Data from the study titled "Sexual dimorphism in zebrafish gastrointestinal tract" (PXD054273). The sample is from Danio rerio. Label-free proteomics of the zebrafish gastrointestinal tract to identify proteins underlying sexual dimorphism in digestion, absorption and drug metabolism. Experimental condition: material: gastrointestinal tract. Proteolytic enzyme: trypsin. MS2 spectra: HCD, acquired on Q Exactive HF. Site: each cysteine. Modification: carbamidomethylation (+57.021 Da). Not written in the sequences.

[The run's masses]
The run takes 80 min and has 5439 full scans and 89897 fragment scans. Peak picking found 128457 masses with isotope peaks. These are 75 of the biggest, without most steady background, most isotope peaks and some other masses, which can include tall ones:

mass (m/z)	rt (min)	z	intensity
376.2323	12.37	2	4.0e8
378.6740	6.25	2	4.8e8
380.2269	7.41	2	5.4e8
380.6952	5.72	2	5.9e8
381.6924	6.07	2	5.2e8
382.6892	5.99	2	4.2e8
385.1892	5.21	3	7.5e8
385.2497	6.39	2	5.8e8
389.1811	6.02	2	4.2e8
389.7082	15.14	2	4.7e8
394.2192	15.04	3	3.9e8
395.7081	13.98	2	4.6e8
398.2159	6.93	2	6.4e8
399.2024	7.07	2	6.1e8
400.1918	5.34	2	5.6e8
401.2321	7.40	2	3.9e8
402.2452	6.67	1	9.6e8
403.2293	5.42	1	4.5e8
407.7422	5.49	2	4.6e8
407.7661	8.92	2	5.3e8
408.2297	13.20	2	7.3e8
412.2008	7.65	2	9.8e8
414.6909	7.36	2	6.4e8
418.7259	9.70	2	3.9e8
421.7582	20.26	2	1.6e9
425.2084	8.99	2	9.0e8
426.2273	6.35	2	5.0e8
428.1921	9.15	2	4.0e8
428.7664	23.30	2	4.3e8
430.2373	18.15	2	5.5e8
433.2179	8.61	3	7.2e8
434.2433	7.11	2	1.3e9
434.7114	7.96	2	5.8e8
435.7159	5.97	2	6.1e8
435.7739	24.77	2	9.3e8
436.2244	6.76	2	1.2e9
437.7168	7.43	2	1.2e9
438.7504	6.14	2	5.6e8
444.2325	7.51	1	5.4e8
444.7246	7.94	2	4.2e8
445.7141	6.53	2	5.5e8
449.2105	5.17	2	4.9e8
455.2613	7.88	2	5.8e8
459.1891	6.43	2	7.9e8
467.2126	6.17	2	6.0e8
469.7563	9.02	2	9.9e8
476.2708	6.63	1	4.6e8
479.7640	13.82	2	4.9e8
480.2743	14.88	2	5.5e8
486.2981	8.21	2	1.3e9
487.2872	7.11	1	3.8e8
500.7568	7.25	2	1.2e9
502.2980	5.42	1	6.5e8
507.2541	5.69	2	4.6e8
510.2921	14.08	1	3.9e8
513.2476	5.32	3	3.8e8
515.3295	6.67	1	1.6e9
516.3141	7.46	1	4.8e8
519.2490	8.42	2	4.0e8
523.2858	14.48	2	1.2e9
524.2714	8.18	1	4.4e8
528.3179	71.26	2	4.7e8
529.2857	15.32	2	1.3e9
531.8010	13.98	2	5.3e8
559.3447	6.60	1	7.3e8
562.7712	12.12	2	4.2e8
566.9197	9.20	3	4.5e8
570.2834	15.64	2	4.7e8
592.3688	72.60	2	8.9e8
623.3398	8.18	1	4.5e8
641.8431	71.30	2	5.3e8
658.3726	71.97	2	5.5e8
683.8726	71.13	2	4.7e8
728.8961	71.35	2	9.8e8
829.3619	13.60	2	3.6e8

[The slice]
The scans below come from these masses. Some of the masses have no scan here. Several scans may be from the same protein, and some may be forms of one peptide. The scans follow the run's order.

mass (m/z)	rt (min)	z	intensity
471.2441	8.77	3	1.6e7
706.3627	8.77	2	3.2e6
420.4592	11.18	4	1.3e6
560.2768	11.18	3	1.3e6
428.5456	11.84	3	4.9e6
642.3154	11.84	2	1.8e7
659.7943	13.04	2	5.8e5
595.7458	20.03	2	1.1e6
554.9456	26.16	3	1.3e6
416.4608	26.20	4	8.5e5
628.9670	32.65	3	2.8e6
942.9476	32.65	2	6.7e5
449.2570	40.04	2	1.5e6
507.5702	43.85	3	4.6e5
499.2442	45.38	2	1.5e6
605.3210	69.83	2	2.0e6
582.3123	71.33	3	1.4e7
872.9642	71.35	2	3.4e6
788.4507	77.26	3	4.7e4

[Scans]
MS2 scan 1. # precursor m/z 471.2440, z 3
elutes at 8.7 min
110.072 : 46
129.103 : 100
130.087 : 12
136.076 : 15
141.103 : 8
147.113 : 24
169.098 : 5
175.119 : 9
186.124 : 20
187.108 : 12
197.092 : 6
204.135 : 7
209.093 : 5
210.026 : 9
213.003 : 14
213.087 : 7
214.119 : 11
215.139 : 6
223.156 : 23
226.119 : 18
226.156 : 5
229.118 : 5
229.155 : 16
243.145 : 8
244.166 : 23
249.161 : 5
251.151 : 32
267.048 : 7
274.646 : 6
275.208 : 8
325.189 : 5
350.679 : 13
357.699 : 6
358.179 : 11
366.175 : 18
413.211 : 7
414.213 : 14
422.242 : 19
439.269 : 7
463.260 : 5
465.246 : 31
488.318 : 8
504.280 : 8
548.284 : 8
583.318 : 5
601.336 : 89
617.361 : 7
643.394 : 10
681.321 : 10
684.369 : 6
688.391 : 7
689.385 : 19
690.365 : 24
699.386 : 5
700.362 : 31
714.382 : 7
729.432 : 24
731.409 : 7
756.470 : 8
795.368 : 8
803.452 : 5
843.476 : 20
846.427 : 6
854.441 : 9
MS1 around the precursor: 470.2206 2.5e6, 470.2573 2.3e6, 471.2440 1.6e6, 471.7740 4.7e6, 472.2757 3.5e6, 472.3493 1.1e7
Fragment matches: 147.11 [y1 +K], 275.21 [y2 +K], 488.32 [y4 +NV], 617.36 [y5 +E], 731.41 [y6 +N], 846.43 [y7 +D], 251.15 [b2 +HL], 366.18 [b3 +D], 465.25 [b4 +V], 681.32 [b6 +TD], 795.37 [b7 +N], 129.10 [y1-H2O], 130.09 [y1-NH3], 714.38 [y6-NH3], 357.70 [y6-NH3²⁺], 548.28 [b5-H2O], 274.65 [b5-H2O²⁺], 223.16 [a2], 110.07 [H immonium]
ID: HLDVTDNENVKK
Estimated probability: 99%
Could also be: none found

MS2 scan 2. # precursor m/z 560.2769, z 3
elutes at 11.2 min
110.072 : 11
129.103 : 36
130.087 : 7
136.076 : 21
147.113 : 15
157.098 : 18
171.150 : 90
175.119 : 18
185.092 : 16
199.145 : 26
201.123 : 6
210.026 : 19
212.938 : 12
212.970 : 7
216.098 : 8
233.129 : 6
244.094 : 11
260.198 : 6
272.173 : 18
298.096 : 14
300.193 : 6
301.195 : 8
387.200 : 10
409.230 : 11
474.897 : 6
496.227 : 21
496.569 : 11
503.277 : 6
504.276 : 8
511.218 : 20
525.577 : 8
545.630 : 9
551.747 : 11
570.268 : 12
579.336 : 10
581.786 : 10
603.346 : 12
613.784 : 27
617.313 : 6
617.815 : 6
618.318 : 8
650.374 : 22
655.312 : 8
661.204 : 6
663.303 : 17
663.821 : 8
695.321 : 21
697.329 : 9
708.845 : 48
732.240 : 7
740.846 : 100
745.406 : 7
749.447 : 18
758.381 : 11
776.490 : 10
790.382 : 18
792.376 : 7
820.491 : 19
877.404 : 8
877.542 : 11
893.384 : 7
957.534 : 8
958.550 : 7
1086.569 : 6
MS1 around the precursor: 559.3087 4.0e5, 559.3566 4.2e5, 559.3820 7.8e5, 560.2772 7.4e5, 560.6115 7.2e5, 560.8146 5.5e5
Fragment matches: 175.12 [y1 +R], 272.17 [y2 +P], 409.23 [y3 +H], 579.34 [y5 +AV], 650.37 [y6 +A], 749.45 [y7 +V], 820.49 [y8 +A], 957.53 [y9 +H], 1086.57 [y10 +E], 617.31 [y11²⁺ +M[Oxidation]], 697.33 [y12²⁺ +C], 740.85 [y13²⁺ +S], 790.38 [y14²⁺ +V], 199.15 [b2 +VV], 708.85 [y13-CH4SO²⁺], 758.38 [y14-CH4SO²⁺], 695.32 [b13-H2O²⁺], 171.15 [a2], 110.07 [H immonium], 617.82 [y11²⁺+i], 618.32 [y11²⁺+2i]
ID: VVSCM[Oxidation]EHAVAAVHPR
Estimated probability: 99%
Could also be: none found

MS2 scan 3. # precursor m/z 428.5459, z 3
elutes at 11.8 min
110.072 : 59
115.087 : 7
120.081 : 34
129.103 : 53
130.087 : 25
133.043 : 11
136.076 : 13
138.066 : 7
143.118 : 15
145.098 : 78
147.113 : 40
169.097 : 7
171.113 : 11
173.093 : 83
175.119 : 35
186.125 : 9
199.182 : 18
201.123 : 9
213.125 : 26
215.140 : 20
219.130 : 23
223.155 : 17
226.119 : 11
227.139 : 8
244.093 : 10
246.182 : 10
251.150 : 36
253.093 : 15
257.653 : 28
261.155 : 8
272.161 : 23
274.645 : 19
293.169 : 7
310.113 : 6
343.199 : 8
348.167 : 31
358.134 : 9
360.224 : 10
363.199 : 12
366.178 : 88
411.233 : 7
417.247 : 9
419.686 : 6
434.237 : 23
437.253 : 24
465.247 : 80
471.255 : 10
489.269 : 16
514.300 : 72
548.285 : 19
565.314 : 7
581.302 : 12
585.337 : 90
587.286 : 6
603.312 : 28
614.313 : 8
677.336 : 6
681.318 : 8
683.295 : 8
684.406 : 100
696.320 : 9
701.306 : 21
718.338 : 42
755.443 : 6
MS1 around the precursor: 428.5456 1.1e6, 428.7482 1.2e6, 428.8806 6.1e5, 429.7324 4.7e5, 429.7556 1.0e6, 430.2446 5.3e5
Against scan 1, this peptide measures about 128.09 Da lighter. The peaks in common include scan 1's b2, b3, b4, b6 and y1. Moved by the same mass: scan 1's y4 to 360.22 (y3 here), y5 to 489.27 (y4 here), y6 to 603.31 (y5 here), y7 to 718.34 (y6 here).
Fragment matches: 147.11 [y1 +K], 246.18 [y2 +V], 360.22 [y3 +N], 489.27 [y4 +E], 603.31 [y5 +N], 718.34 [y6 +D], 251.15 [b2 +HL], 366.18 [b3 +D], 465.25 [b4 +V], 681.32 [b6 +TD], 129.10 [y1-H2O], 130.09 [y1-NH3], 343.20 [y3-NH3], 471.26 [y4-H2O], 701.31 [y6-NH3], 348.17 [b3-H2O], 548.29 [b5-H2O], 274.65 [b5-H2O²⁺], 223.16 [a2], 437.25 [a4], 358.13 [int(NEN)], 110.07 [H immonium]
ID: HLDVTDNENVK
Estimated probability: 99%
Could also be: none found

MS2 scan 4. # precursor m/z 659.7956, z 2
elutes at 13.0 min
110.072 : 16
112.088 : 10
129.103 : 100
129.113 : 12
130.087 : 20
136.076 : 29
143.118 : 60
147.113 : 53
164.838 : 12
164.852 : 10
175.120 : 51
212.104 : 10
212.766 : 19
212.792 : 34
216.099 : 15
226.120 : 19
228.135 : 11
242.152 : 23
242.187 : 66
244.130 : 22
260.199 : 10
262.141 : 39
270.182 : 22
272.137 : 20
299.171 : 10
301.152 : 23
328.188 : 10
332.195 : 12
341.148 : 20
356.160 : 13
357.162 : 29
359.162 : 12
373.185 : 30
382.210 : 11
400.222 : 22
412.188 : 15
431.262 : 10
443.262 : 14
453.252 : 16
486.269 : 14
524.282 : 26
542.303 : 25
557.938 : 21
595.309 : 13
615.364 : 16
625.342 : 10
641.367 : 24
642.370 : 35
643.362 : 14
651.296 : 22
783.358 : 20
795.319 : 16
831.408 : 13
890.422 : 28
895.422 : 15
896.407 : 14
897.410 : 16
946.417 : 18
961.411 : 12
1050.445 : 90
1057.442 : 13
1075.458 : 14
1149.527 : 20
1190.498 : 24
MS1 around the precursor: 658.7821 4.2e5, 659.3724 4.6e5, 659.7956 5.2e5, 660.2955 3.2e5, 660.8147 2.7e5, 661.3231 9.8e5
Fragment matches: 147.11 [y1 +K], 262.14 [y2 +D], 783.36 [y7], 946.42 [y8 +Y], 1075.46 [y9 +E], 1190.50 [y10 +D], 244.13 [b2 +KD], 795.32 [b7], 1057.44 [b9 +YV], 129.10 [y1-H2O], 130.09 [y1-NH3], 226.12 [b2-H2O], 136.08 [Y immonium]
ID: KDEYGSDYVDK
Estimated probability: 99%
Could also be: none found

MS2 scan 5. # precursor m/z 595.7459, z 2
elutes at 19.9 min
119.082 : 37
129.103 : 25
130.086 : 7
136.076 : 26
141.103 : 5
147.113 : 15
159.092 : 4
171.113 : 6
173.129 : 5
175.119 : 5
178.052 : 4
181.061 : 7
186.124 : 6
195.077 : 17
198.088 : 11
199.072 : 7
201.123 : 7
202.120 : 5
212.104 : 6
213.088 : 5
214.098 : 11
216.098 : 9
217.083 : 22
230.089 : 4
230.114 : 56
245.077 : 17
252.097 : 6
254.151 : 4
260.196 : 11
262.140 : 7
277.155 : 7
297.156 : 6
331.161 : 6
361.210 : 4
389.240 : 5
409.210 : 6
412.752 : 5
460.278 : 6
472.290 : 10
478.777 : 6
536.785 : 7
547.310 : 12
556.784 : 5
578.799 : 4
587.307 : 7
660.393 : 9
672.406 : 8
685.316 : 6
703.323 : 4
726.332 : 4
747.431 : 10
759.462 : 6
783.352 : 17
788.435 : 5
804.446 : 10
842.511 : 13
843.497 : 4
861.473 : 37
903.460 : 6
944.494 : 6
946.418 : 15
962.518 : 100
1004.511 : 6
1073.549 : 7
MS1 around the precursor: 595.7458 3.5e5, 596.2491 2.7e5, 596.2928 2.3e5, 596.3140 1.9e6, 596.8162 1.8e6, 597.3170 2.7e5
Compared with scan 4, this peptide measures about 128.10 Da lighter. The peaks in common include that scan's y1, y2, y7 and y8.
Fragment matches: 147.11 [y1 +K], 262.14 [y2 +D], 361.21 [y3 +V], 726.33 [y6 +SDY], 783.35 [y7 +G], 946.42 [y8 +Y], 245.08 [b2 +DE], 129.10 [y1-H2O], 130.09 [y1-NH3], 217.08 [a2], 136.08 [Y immonium]
ID: DEYGSDYVDK
Estimated probability: 99%
Could also be: none found
Looks chimeric with: TQTGGSLSAELK (2+), giving 230.11 [b2], 260.20 [y2], 331.16 [b3], 389.24 [y3], 460.28 [y4], 547.31 [y5], 660.39 [y6], 747.43 [y7], 804.45 [y8], 861.47 [y9], 962.52 [y10]

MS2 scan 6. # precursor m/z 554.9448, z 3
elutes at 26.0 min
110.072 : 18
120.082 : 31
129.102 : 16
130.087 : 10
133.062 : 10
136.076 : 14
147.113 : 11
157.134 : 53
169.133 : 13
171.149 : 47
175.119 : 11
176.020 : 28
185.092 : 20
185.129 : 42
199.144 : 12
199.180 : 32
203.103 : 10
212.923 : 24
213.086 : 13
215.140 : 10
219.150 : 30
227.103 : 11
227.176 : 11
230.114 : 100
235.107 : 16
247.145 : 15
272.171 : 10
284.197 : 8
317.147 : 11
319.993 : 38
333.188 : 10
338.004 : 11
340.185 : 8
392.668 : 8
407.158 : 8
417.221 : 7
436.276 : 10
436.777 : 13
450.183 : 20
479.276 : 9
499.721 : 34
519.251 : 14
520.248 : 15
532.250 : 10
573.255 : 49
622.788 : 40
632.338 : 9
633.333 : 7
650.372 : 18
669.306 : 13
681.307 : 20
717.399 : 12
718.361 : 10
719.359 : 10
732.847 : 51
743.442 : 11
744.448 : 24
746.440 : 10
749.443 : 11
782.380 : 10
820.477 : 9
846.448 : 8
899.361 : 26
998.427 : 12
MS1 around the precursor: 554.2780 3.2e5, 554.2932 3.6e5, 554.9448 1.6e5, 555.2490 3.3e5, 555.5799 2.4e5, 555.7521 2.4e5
Against scan 2, the neutral mass is about 16.00 Da lighter. Recurring here: that scan's b2, y1, y2, y6, y7 and y8. Moved by the same mass, divided by the ion's charge: scan 2's y13²⁺ to 732.85, y14²⁺ to 782.38.
Fragment matches: 175.12 [y1 +R], 272.17 [y2 +P], 650.37 [y6], 749.44 [y7 +V], 820.48 [y8 +A], 479.28 [y9²⁺ +H], 732.85 [y13²⁺], 782.38 [y14²⁺ +V], 199.14 [b2 +VV], 171.15 [a2], 110.07 [H immonium]
ID: VVSCMEHAVAAVHPR
Estimated probability: 99%
Could also be: none found

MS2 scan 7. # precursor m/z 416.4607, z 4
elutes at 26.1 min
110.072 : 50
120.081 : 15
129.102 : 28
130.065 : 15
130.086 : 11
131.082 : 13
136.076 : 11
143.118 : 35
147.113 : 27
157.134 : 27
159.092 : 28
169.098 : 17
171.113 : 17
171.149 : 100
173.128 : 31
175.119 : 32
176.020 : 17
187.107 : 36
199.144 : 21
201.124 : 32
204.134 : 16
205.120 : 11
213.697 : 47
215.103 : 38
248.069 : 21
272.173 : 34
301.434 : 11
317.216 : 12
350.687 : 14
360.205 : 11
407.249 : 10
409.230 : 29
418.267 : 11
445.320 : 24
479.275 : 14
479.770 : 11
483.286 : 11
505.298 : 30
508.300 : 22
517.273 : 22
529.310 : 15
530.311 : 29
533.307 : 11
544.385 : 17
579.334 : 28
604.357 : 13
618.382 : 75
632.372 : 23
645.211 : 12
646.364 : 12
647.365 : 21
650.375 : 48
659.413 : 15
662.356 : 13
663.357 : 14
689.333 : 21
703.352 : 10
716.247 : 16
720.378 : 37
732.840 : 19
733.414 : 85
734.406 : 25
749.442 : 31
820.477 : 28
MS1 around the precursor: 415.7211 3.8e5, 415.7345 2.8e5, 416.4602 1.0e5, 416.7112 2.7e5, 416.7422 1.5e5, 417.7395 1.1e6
Same neutral mass as scan 6, in a different charge state and at about the same time. Recurring here: scan 6's b2, y1, y2, y6, y7, y8, y9²⁺ and y13²⁺.
Fragment matches: 175.12 [y1 +R], 272.17 [y2 +P], 409.23 [y3 +H], 205.12 [y3²⁺], 508.30 [y4 +V], 579.33 [y5 +A], 650.38 [y6 +A], 749.44 [y7 +V], 820.48 [y8 +A], 479.28 [y9²⁺ +H], 689.33 [y12²⁺ +CME], 732.84 [y13²⁺ +S], 199.14 [b2 +VV], 171.15 [a2], 110.07 [H immonium]
ID: VVSCMEHAVAAVHPR
Estimated probability: 99%
Could also be: none found
Looks chimeric with: VDLSTIGK (2+), giving 147.11 [y1], 204.13 [y2], 215.10 [b2], 317.22 [y3], 418.27 [y4], 505.30 [y5], 618.38 [y6], 733.41 [y7]

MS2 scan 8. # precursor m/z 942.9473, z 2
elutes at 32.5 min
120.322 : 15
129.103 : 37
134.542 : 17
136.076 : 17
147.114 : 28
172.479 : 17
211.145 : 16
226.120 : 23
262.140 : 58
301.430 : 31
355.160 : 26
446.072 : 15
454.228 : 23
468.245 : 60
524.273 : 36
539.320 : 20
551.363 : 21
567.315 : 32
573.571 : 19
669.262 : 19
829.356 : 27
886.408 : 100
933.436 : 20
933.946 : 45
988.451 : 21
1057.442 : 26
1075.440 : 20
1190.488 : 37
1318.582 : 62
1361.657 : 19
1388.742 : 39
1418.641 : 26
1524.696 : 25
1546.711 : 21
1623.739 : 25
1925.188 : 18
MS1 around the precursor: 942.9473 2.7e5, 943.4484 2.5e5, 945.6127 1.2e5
Compared with scan 4, this peptide measures about 566.30 Da heavier. Recurring here: scan 4's y1, y2 and y10.
Fragment matches: 147.11 [y1 +K], 262.14 [y2 +D], 524.27 [y4 +YV], 1190.49 [y10], 1318.58 [y11 +K], 886.41 [y15²⁺], 211.15 [b2 +LP], 468.25 [b4 +QE], 567.32 [b5 +V], 1524.70 [b13], 129.10 [y1-H2O], 1057.44 [y9-H2O], 539.32 [a5], 933.95 [parent-H2O²⁺], 226.12 [int(PQ)], 355.16 [int(PQE)], 454.23 [int(PQEV)], 136.08 [Y immonium]
ID: LPQEVKDEYGSDYVDK
Estimated probability: 99%
Could also be: none found

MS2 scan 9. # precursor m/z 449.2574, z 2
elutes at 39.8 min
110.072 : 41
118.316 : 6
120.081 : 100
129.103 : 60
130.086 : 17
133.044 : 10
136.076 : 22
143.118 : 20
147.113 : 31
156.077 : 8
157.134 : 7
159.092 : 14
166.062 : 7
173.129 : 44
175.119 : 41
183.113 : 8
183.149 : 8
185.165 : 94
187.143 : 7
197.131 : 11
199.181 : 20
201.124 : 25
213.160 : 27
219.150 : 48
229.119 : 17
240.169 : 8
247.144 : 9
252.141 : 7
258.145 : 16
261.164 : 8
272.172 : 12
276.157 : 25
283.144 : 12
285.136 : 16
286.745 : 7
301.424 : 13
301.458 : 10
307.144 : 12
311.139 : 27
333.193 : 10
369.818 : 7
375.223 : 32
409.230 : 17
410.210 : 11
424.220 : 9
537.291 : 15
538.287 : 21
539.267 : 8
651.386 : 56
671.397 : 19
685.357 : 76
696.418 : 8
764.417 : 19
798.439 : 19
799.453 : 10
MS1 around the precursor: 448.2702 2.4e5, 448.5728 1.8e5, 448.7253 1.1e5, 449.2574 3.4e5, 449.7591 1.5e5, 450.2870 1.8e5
Fragment matches: 147.11 [y1 +K], 276.16 [y2 +E], 375.22 [y3 +V], 538.29 [y4 +Y], 685.36 [y5 +F], 798.44 [y6 +L], 213.16 [b2 +VL], 129.10 [y1-H2O], 130.09 [y1-NH3], 258.15 [y2-H2O], 185.17 [a2], 410.21 [int(FYV)], 424.22 [int(LFY)], 120.08 [F immonium], 136.08 [Y immonium]
ID: VLFYVEK
Estimated probability: 99%
Could also be: none found

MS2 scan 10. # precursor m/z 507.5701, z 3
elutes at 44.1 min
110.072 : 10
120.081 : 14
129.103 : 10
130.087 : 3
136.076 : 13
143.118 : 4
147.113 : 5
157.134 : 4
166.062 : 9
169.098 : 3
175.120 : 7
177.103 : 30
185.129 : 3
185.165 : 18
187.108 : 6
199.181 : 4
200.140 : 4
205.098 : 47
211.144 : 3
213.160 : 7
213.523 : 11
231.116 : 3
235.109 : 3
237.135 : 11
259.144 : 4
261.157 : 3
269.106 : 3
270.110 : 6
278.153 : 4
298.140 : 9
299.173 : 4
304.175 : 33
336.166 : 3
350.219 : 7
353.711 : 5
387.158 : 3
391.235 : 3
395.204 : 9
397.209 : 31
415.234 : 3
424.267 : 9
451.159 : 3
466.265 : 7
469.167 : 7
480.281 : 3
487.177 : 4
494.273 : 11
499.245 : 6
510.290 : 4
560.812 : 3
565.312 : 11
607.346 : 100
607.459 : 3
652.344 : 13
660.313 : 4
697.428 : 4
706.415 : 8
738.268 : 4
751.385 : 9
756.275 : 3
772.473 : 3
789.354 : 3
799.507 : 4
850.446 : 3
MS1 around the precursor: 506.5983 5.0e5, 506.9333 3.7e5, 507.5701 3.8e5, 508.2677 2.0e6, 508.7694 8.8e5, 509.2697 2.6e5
Fragment matches: nothing assigned
ID: unknown

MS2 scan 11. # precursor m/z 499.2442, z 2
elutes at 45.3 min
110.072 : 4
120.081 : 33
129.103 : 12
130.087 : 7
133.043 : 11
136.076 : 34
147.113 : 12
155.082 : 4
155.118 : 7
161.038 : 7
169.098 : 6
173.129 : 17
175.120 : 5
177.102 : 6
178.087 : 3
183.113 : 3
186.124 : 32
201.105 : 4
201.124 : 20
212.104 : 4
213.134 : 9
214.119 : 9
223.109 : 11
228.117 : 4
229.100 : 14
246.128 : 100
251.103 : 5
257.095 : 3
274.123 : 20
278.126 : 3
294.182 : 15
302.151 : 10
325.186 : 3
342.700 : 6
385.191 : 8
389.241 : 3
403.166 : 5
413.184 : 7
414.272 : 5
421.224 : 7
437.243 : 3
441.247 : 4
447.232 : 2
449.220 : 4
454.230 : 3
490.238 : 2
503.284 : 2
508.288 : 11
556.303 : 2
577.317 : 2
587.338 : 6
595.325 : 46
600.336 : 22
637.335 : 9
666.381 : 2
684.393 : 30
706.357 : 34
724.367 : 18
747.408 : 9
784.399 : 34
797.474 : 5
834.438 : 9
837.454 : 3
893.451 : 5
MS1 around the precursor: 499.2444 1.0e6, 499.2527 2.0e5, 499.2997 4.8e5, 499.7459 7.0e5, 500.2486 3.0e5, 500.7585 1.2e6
Fragment matches: 147.11 [y1 +K], 294.18 [y2 +F], 441.25 [y3 +F], 595.33 [y5 +PG], 724.37 [y6 +E], 837.45 [y7 +I], 274.12 [b2 +CI], 403.17 [b3 +E], 129.10 [y1-H2O], 130.09 [y1-NH3], 706.36 [y6-H2O], 133.04 [a1], 246.13 [a2], 490.24 [parent-H2O²⁺], 155.08 [int(PG)], 302.15 [int(PGF)], 449.22 [int(PGFF)], 120.08 [F immonium]
ID: CIEPGFFK
Estimated probability: 99%
Could also be: none found

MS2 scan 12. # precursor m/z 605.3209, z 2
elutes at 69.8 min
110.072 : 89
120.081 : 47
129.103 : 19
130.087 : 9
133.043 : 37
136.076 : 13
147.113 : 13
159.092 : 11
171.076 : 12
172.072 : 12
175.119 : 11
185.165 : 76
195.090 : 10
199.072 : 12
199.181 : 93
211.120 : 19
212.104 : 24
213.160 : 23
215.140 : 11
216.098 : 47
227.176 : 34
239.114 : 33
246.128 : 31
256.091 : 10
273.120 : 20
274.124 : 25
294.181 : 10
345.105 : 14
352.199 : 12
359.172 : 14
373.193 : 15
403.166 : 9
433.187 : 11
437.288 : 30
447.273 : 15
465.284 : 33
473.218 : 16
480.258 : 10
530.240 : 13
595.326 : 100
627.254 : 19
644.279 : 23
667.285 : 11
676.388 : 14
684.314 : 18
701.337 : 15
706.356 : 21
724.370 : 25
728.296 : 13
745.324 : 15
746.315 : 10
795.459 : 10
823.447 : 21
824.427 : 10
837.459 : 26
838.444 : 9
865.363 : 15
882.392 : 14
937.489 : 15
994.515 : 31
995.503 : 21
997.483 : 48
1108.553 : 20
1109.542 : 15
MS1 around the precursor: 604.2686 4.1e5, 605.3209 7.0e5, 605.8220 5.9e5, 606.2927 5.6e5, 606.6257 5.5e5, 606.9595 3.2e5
Against scan 11, this peptide measures about 212.15 Da heavier. The peaks in common include scan 11's y1, y2, y5, y6 and y7.
Fragment matches: 147.11 [y1 +K], 294.18 [y2 +F], 595.33 [y5 +PGF], 724.37 [y6 +E], 837.46 [y7 +I], 997.48 [y8 +C], 213.16 [b2 +VL], 373.19 [b3 +C], 129.10 [y1-H2O], 130.09 [y1-NH3], 480.26 [y4-H2O], 706.36 [y6-H2O], 185.17 [a2], 403.17 [int(CIE)], 120.08 [F immonium], 133.04 [C(cam) immonium]
ID: VLCIEPGFFK
Estimated probability: 99%
Could also be: none found

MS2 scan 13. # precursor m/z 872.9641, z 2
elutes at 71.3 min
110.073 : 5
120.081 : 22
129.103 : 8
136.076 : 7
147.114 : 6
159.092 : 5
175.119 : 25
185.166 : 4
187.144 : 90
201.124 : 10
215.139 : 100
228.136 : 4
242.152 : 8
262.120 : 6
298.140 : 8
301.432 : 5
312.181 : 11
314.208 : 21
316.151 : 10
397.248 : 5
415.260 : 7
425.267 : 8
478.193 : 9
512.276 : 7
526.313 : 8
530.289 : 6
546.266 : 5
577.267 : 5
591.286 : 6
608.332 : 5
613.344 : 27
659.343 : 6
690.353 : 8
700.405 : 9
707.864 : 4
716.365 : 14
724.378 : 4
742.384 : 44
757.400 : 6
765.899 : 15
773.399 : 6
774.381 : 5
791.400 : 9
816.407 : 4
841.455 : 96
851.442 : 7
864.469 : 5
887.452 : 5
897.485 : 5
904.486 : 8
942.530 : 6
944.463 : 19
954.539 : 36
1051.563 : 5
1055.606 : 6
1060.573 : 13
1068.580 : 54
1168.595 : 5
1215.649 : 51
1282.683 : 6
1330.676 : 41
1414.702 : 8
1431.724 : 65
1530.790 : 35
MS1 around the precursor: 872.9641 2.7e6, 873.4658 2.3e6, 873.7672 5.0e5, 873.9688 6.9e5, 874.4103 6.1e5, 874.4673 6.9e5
Fragment matches: 175.12 [y1 +R], 312.18 [y2 +H], 425.27 [y3 +L], 526.31 [y4 +T], 613.34 [y5 +S], 742.38 [y6 +E], 841.46 [y7 +V], 954.54 [y8 +I], 1068.58 [y9 +N], 1215.65 [y10 +F], 608.33 [y10²⁺], 1330.68 [y11 +D], 1431.72 [y12 +T], 716.37 [y12²⁺], 1530.79 [y13 +V], 765.90 [y13²⁺], 215.14 [b2 +TI], 314.21 [b3 +V], 415.26 [b4 +T], 530.29 [b5 +D], 791.40 [b7 +FN], 904.49 [b8 +I], 724.38 [y6-H2O], 1051.56 [y9-NH3], 1414.70 [y12-NH3], 397.25 [b4-H2O], 512.28 [b5-H2O], 659.34 [b6-H2O], 887.45 [b8-NH3], 187.14 [a2], 201.12 [int(VT)], 228.14 [int(NI)], 262.12 [int(FN)], 298.14 [int(VTD-H2O)], 316.15 [int(VTD)], 478.19 [int(TDFN)], 110.07 [H immonium], 120.08 [F immonium]
ID: TIVTDFNIVESTLHR
Estimated probability: 99%
Could also be: none found

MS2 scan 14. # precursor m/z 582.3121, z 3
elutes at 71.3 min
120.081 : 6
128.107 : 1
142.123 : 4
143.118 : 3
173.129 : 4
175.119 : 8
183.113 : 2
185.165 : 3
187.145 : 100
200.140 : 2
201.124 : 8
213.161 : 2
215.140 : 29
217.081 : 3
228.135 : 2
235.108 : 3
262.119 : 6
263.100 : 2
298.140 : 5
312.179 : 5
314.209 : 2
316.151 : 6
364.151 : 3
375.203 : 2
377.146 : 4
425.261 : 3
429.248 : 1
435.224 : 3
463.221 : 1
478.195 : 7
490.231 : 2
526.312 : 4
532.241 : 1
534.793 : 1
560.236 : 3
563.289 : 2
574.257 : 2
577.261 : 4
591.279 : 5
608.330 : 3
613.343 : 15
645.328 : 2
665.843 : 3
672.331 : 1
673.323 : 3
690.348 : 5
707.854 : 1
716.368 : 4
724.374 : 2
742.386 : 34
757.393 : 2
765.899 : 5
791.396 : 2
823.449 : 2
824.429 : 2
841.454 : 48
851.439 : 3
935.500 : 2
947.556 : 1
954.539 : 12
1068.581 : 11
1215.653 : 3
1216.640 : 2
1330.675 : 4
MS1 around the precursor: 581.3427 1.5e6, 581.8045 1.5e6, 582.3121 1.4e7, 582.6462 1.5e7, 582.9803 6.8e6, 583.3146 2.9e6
Same neutral mass as scan 13, in a different charge state and at about the same time. The peaks in common include that scan's y7, y8, y9, y10, y10²⁺, y11, y12²⁺ and y13²⁺.
Fragment matches: 175.12 [y1 +R], 312.18 [y2 +H], 425.26 [y3 +L], 526.31 [y4 +T], 613.34 [y5 +S], 742.39 [y6 +E], 841.45 [y7 +V], 954.54 [y8 +I], 1068.58 [y9 +N], 534.79 [y9²⁺], 1215.65 [y10 +F], 608.33 [y10²⁺], 1330.68 [y11 +D], 665.84 [y11²⁺], 716.37 [y12²⁺ +T], 765.90 [y13²⁺ +V], 215.14 [b2 +TI], 314.21 [b3 +V], 791.40 [b7], 724.37 [y6-H2O], 823.45 [y7-H2O], 824.43 [y7-NH3], 707.85 [y12-NH3²⁺], 757.39 [y13-NH3²⁺], 187.15 [a2], 173.13 [int(VT-CO)], 183.11 [int(VT-H2O)], 185.17 [int(IV-CO)], 200.14 [int(NI-CO)], 201.12 [int(VT)], 213.16 [int(IV)], 217.08 [int(TD)], 228.14 [int(NI)], 262.12 [int(FN)], 298.14 [int(VTD-H2O)], 316.15 [int(VTD)], 364.15 [int(TDF)], 375.20 [int(FNI)], 377.15 [int(DFN)], 463.22 [int(VTDF)], 478.20 [int(TDFN)], 490.23 [int(DFNI)], 120.08 [F immonium]
ID: TIVTDFNIVESTLHR
Estimated probability: 99%
Could also be: none found

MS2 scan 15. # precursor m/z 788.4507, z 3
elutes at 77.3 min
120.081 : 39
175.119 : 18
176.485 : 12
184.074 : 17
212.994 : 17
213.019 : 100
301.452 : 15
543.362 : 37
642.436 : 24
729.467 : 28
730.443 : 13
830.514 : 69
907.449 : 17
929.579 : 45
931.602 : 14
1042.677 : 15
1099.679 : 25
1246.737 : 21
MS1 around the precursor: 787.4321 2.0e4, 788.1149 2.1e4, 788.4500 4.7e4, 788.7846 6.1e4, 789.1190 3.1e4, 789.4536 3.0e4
Fragment matches: 175.12 [y1 +R], 543.36 [y5], 642.44 [y6 +V], 729.47 [y7 +S], 830.51 [y8 +T], 929.58 [y9 +V], 1042.68 [y10 +I], 1099.68 [y11 +G], 1246.74 [y12 +F], 907.45 [b9], 120.08 [F immonium]
ID: VSSFATSINPLFGIVTSVVAVVR
Estimated probability: 90%
Could also be: none found

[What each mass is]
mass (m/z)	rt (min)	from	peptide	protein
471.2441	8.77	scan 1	HLDVTDNENVKK	dhrs9
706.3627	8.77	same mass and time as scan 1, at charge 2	HLDVTDNENVKK	dhrs9
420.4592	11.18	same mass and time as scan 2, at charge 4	VVSCM[Oxidation]EHAVAAVHPR	dhrs9
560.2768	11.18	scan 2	VVSCM[Oxidation]EHAVAAVHPR	dhrs9
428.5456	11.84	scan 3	HLDVTDNENVK	dhrs9
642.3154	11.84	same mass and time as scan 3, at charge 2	HLDVTDNENVK	dhrs9
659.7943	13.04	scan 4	KDEYGSDYVDK	dhrs9
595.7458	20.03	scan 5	DEYGSDYVDK	dhrs9
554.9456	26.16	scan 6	VVSCMEHAVAAVHPR	dhrs9
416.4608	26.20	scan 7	VVSCMEHAVAAVHPR	dhrs9
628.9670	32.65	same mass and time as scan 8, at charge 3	LPQEVKDEYGSDYVDK	dhrs9
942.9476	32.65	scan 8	LPQEVKDEYGSDYVDK	dhrs9
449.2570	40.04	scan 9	VLFYVEK	rpz2
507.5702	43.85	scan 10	unassigned	-
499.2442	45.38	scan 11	CIEPGFFK	dhrs9
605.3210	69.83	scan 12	VLCIEPGFFK	dhrs9
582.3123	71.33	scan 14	TIVTDFNIVESTLHR	dhrs9
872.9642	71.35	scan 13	TIVTDFNIVESTLHR	dhrs9
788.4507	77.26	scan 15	VSSFATSINPLFGIVTSVVAVVR	rpz2

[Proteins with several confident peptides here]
- Scans 1, 2, 3, 4, 5, 6, 7, 8, 11, 12, 13 and 14: 9 peptides of Dehydrogenase/reductase SDR family member 9 (dhrs9, Q6PBR3). These scans cover residues 81-92, 201-225, 230-245 and 265-279 of its 319 residues.
- Scans 9 and 15: 2 peptides of Rapunzel 2 (rpz2, B9VEN1). These scans cover residues 14-43 of its 225 residues.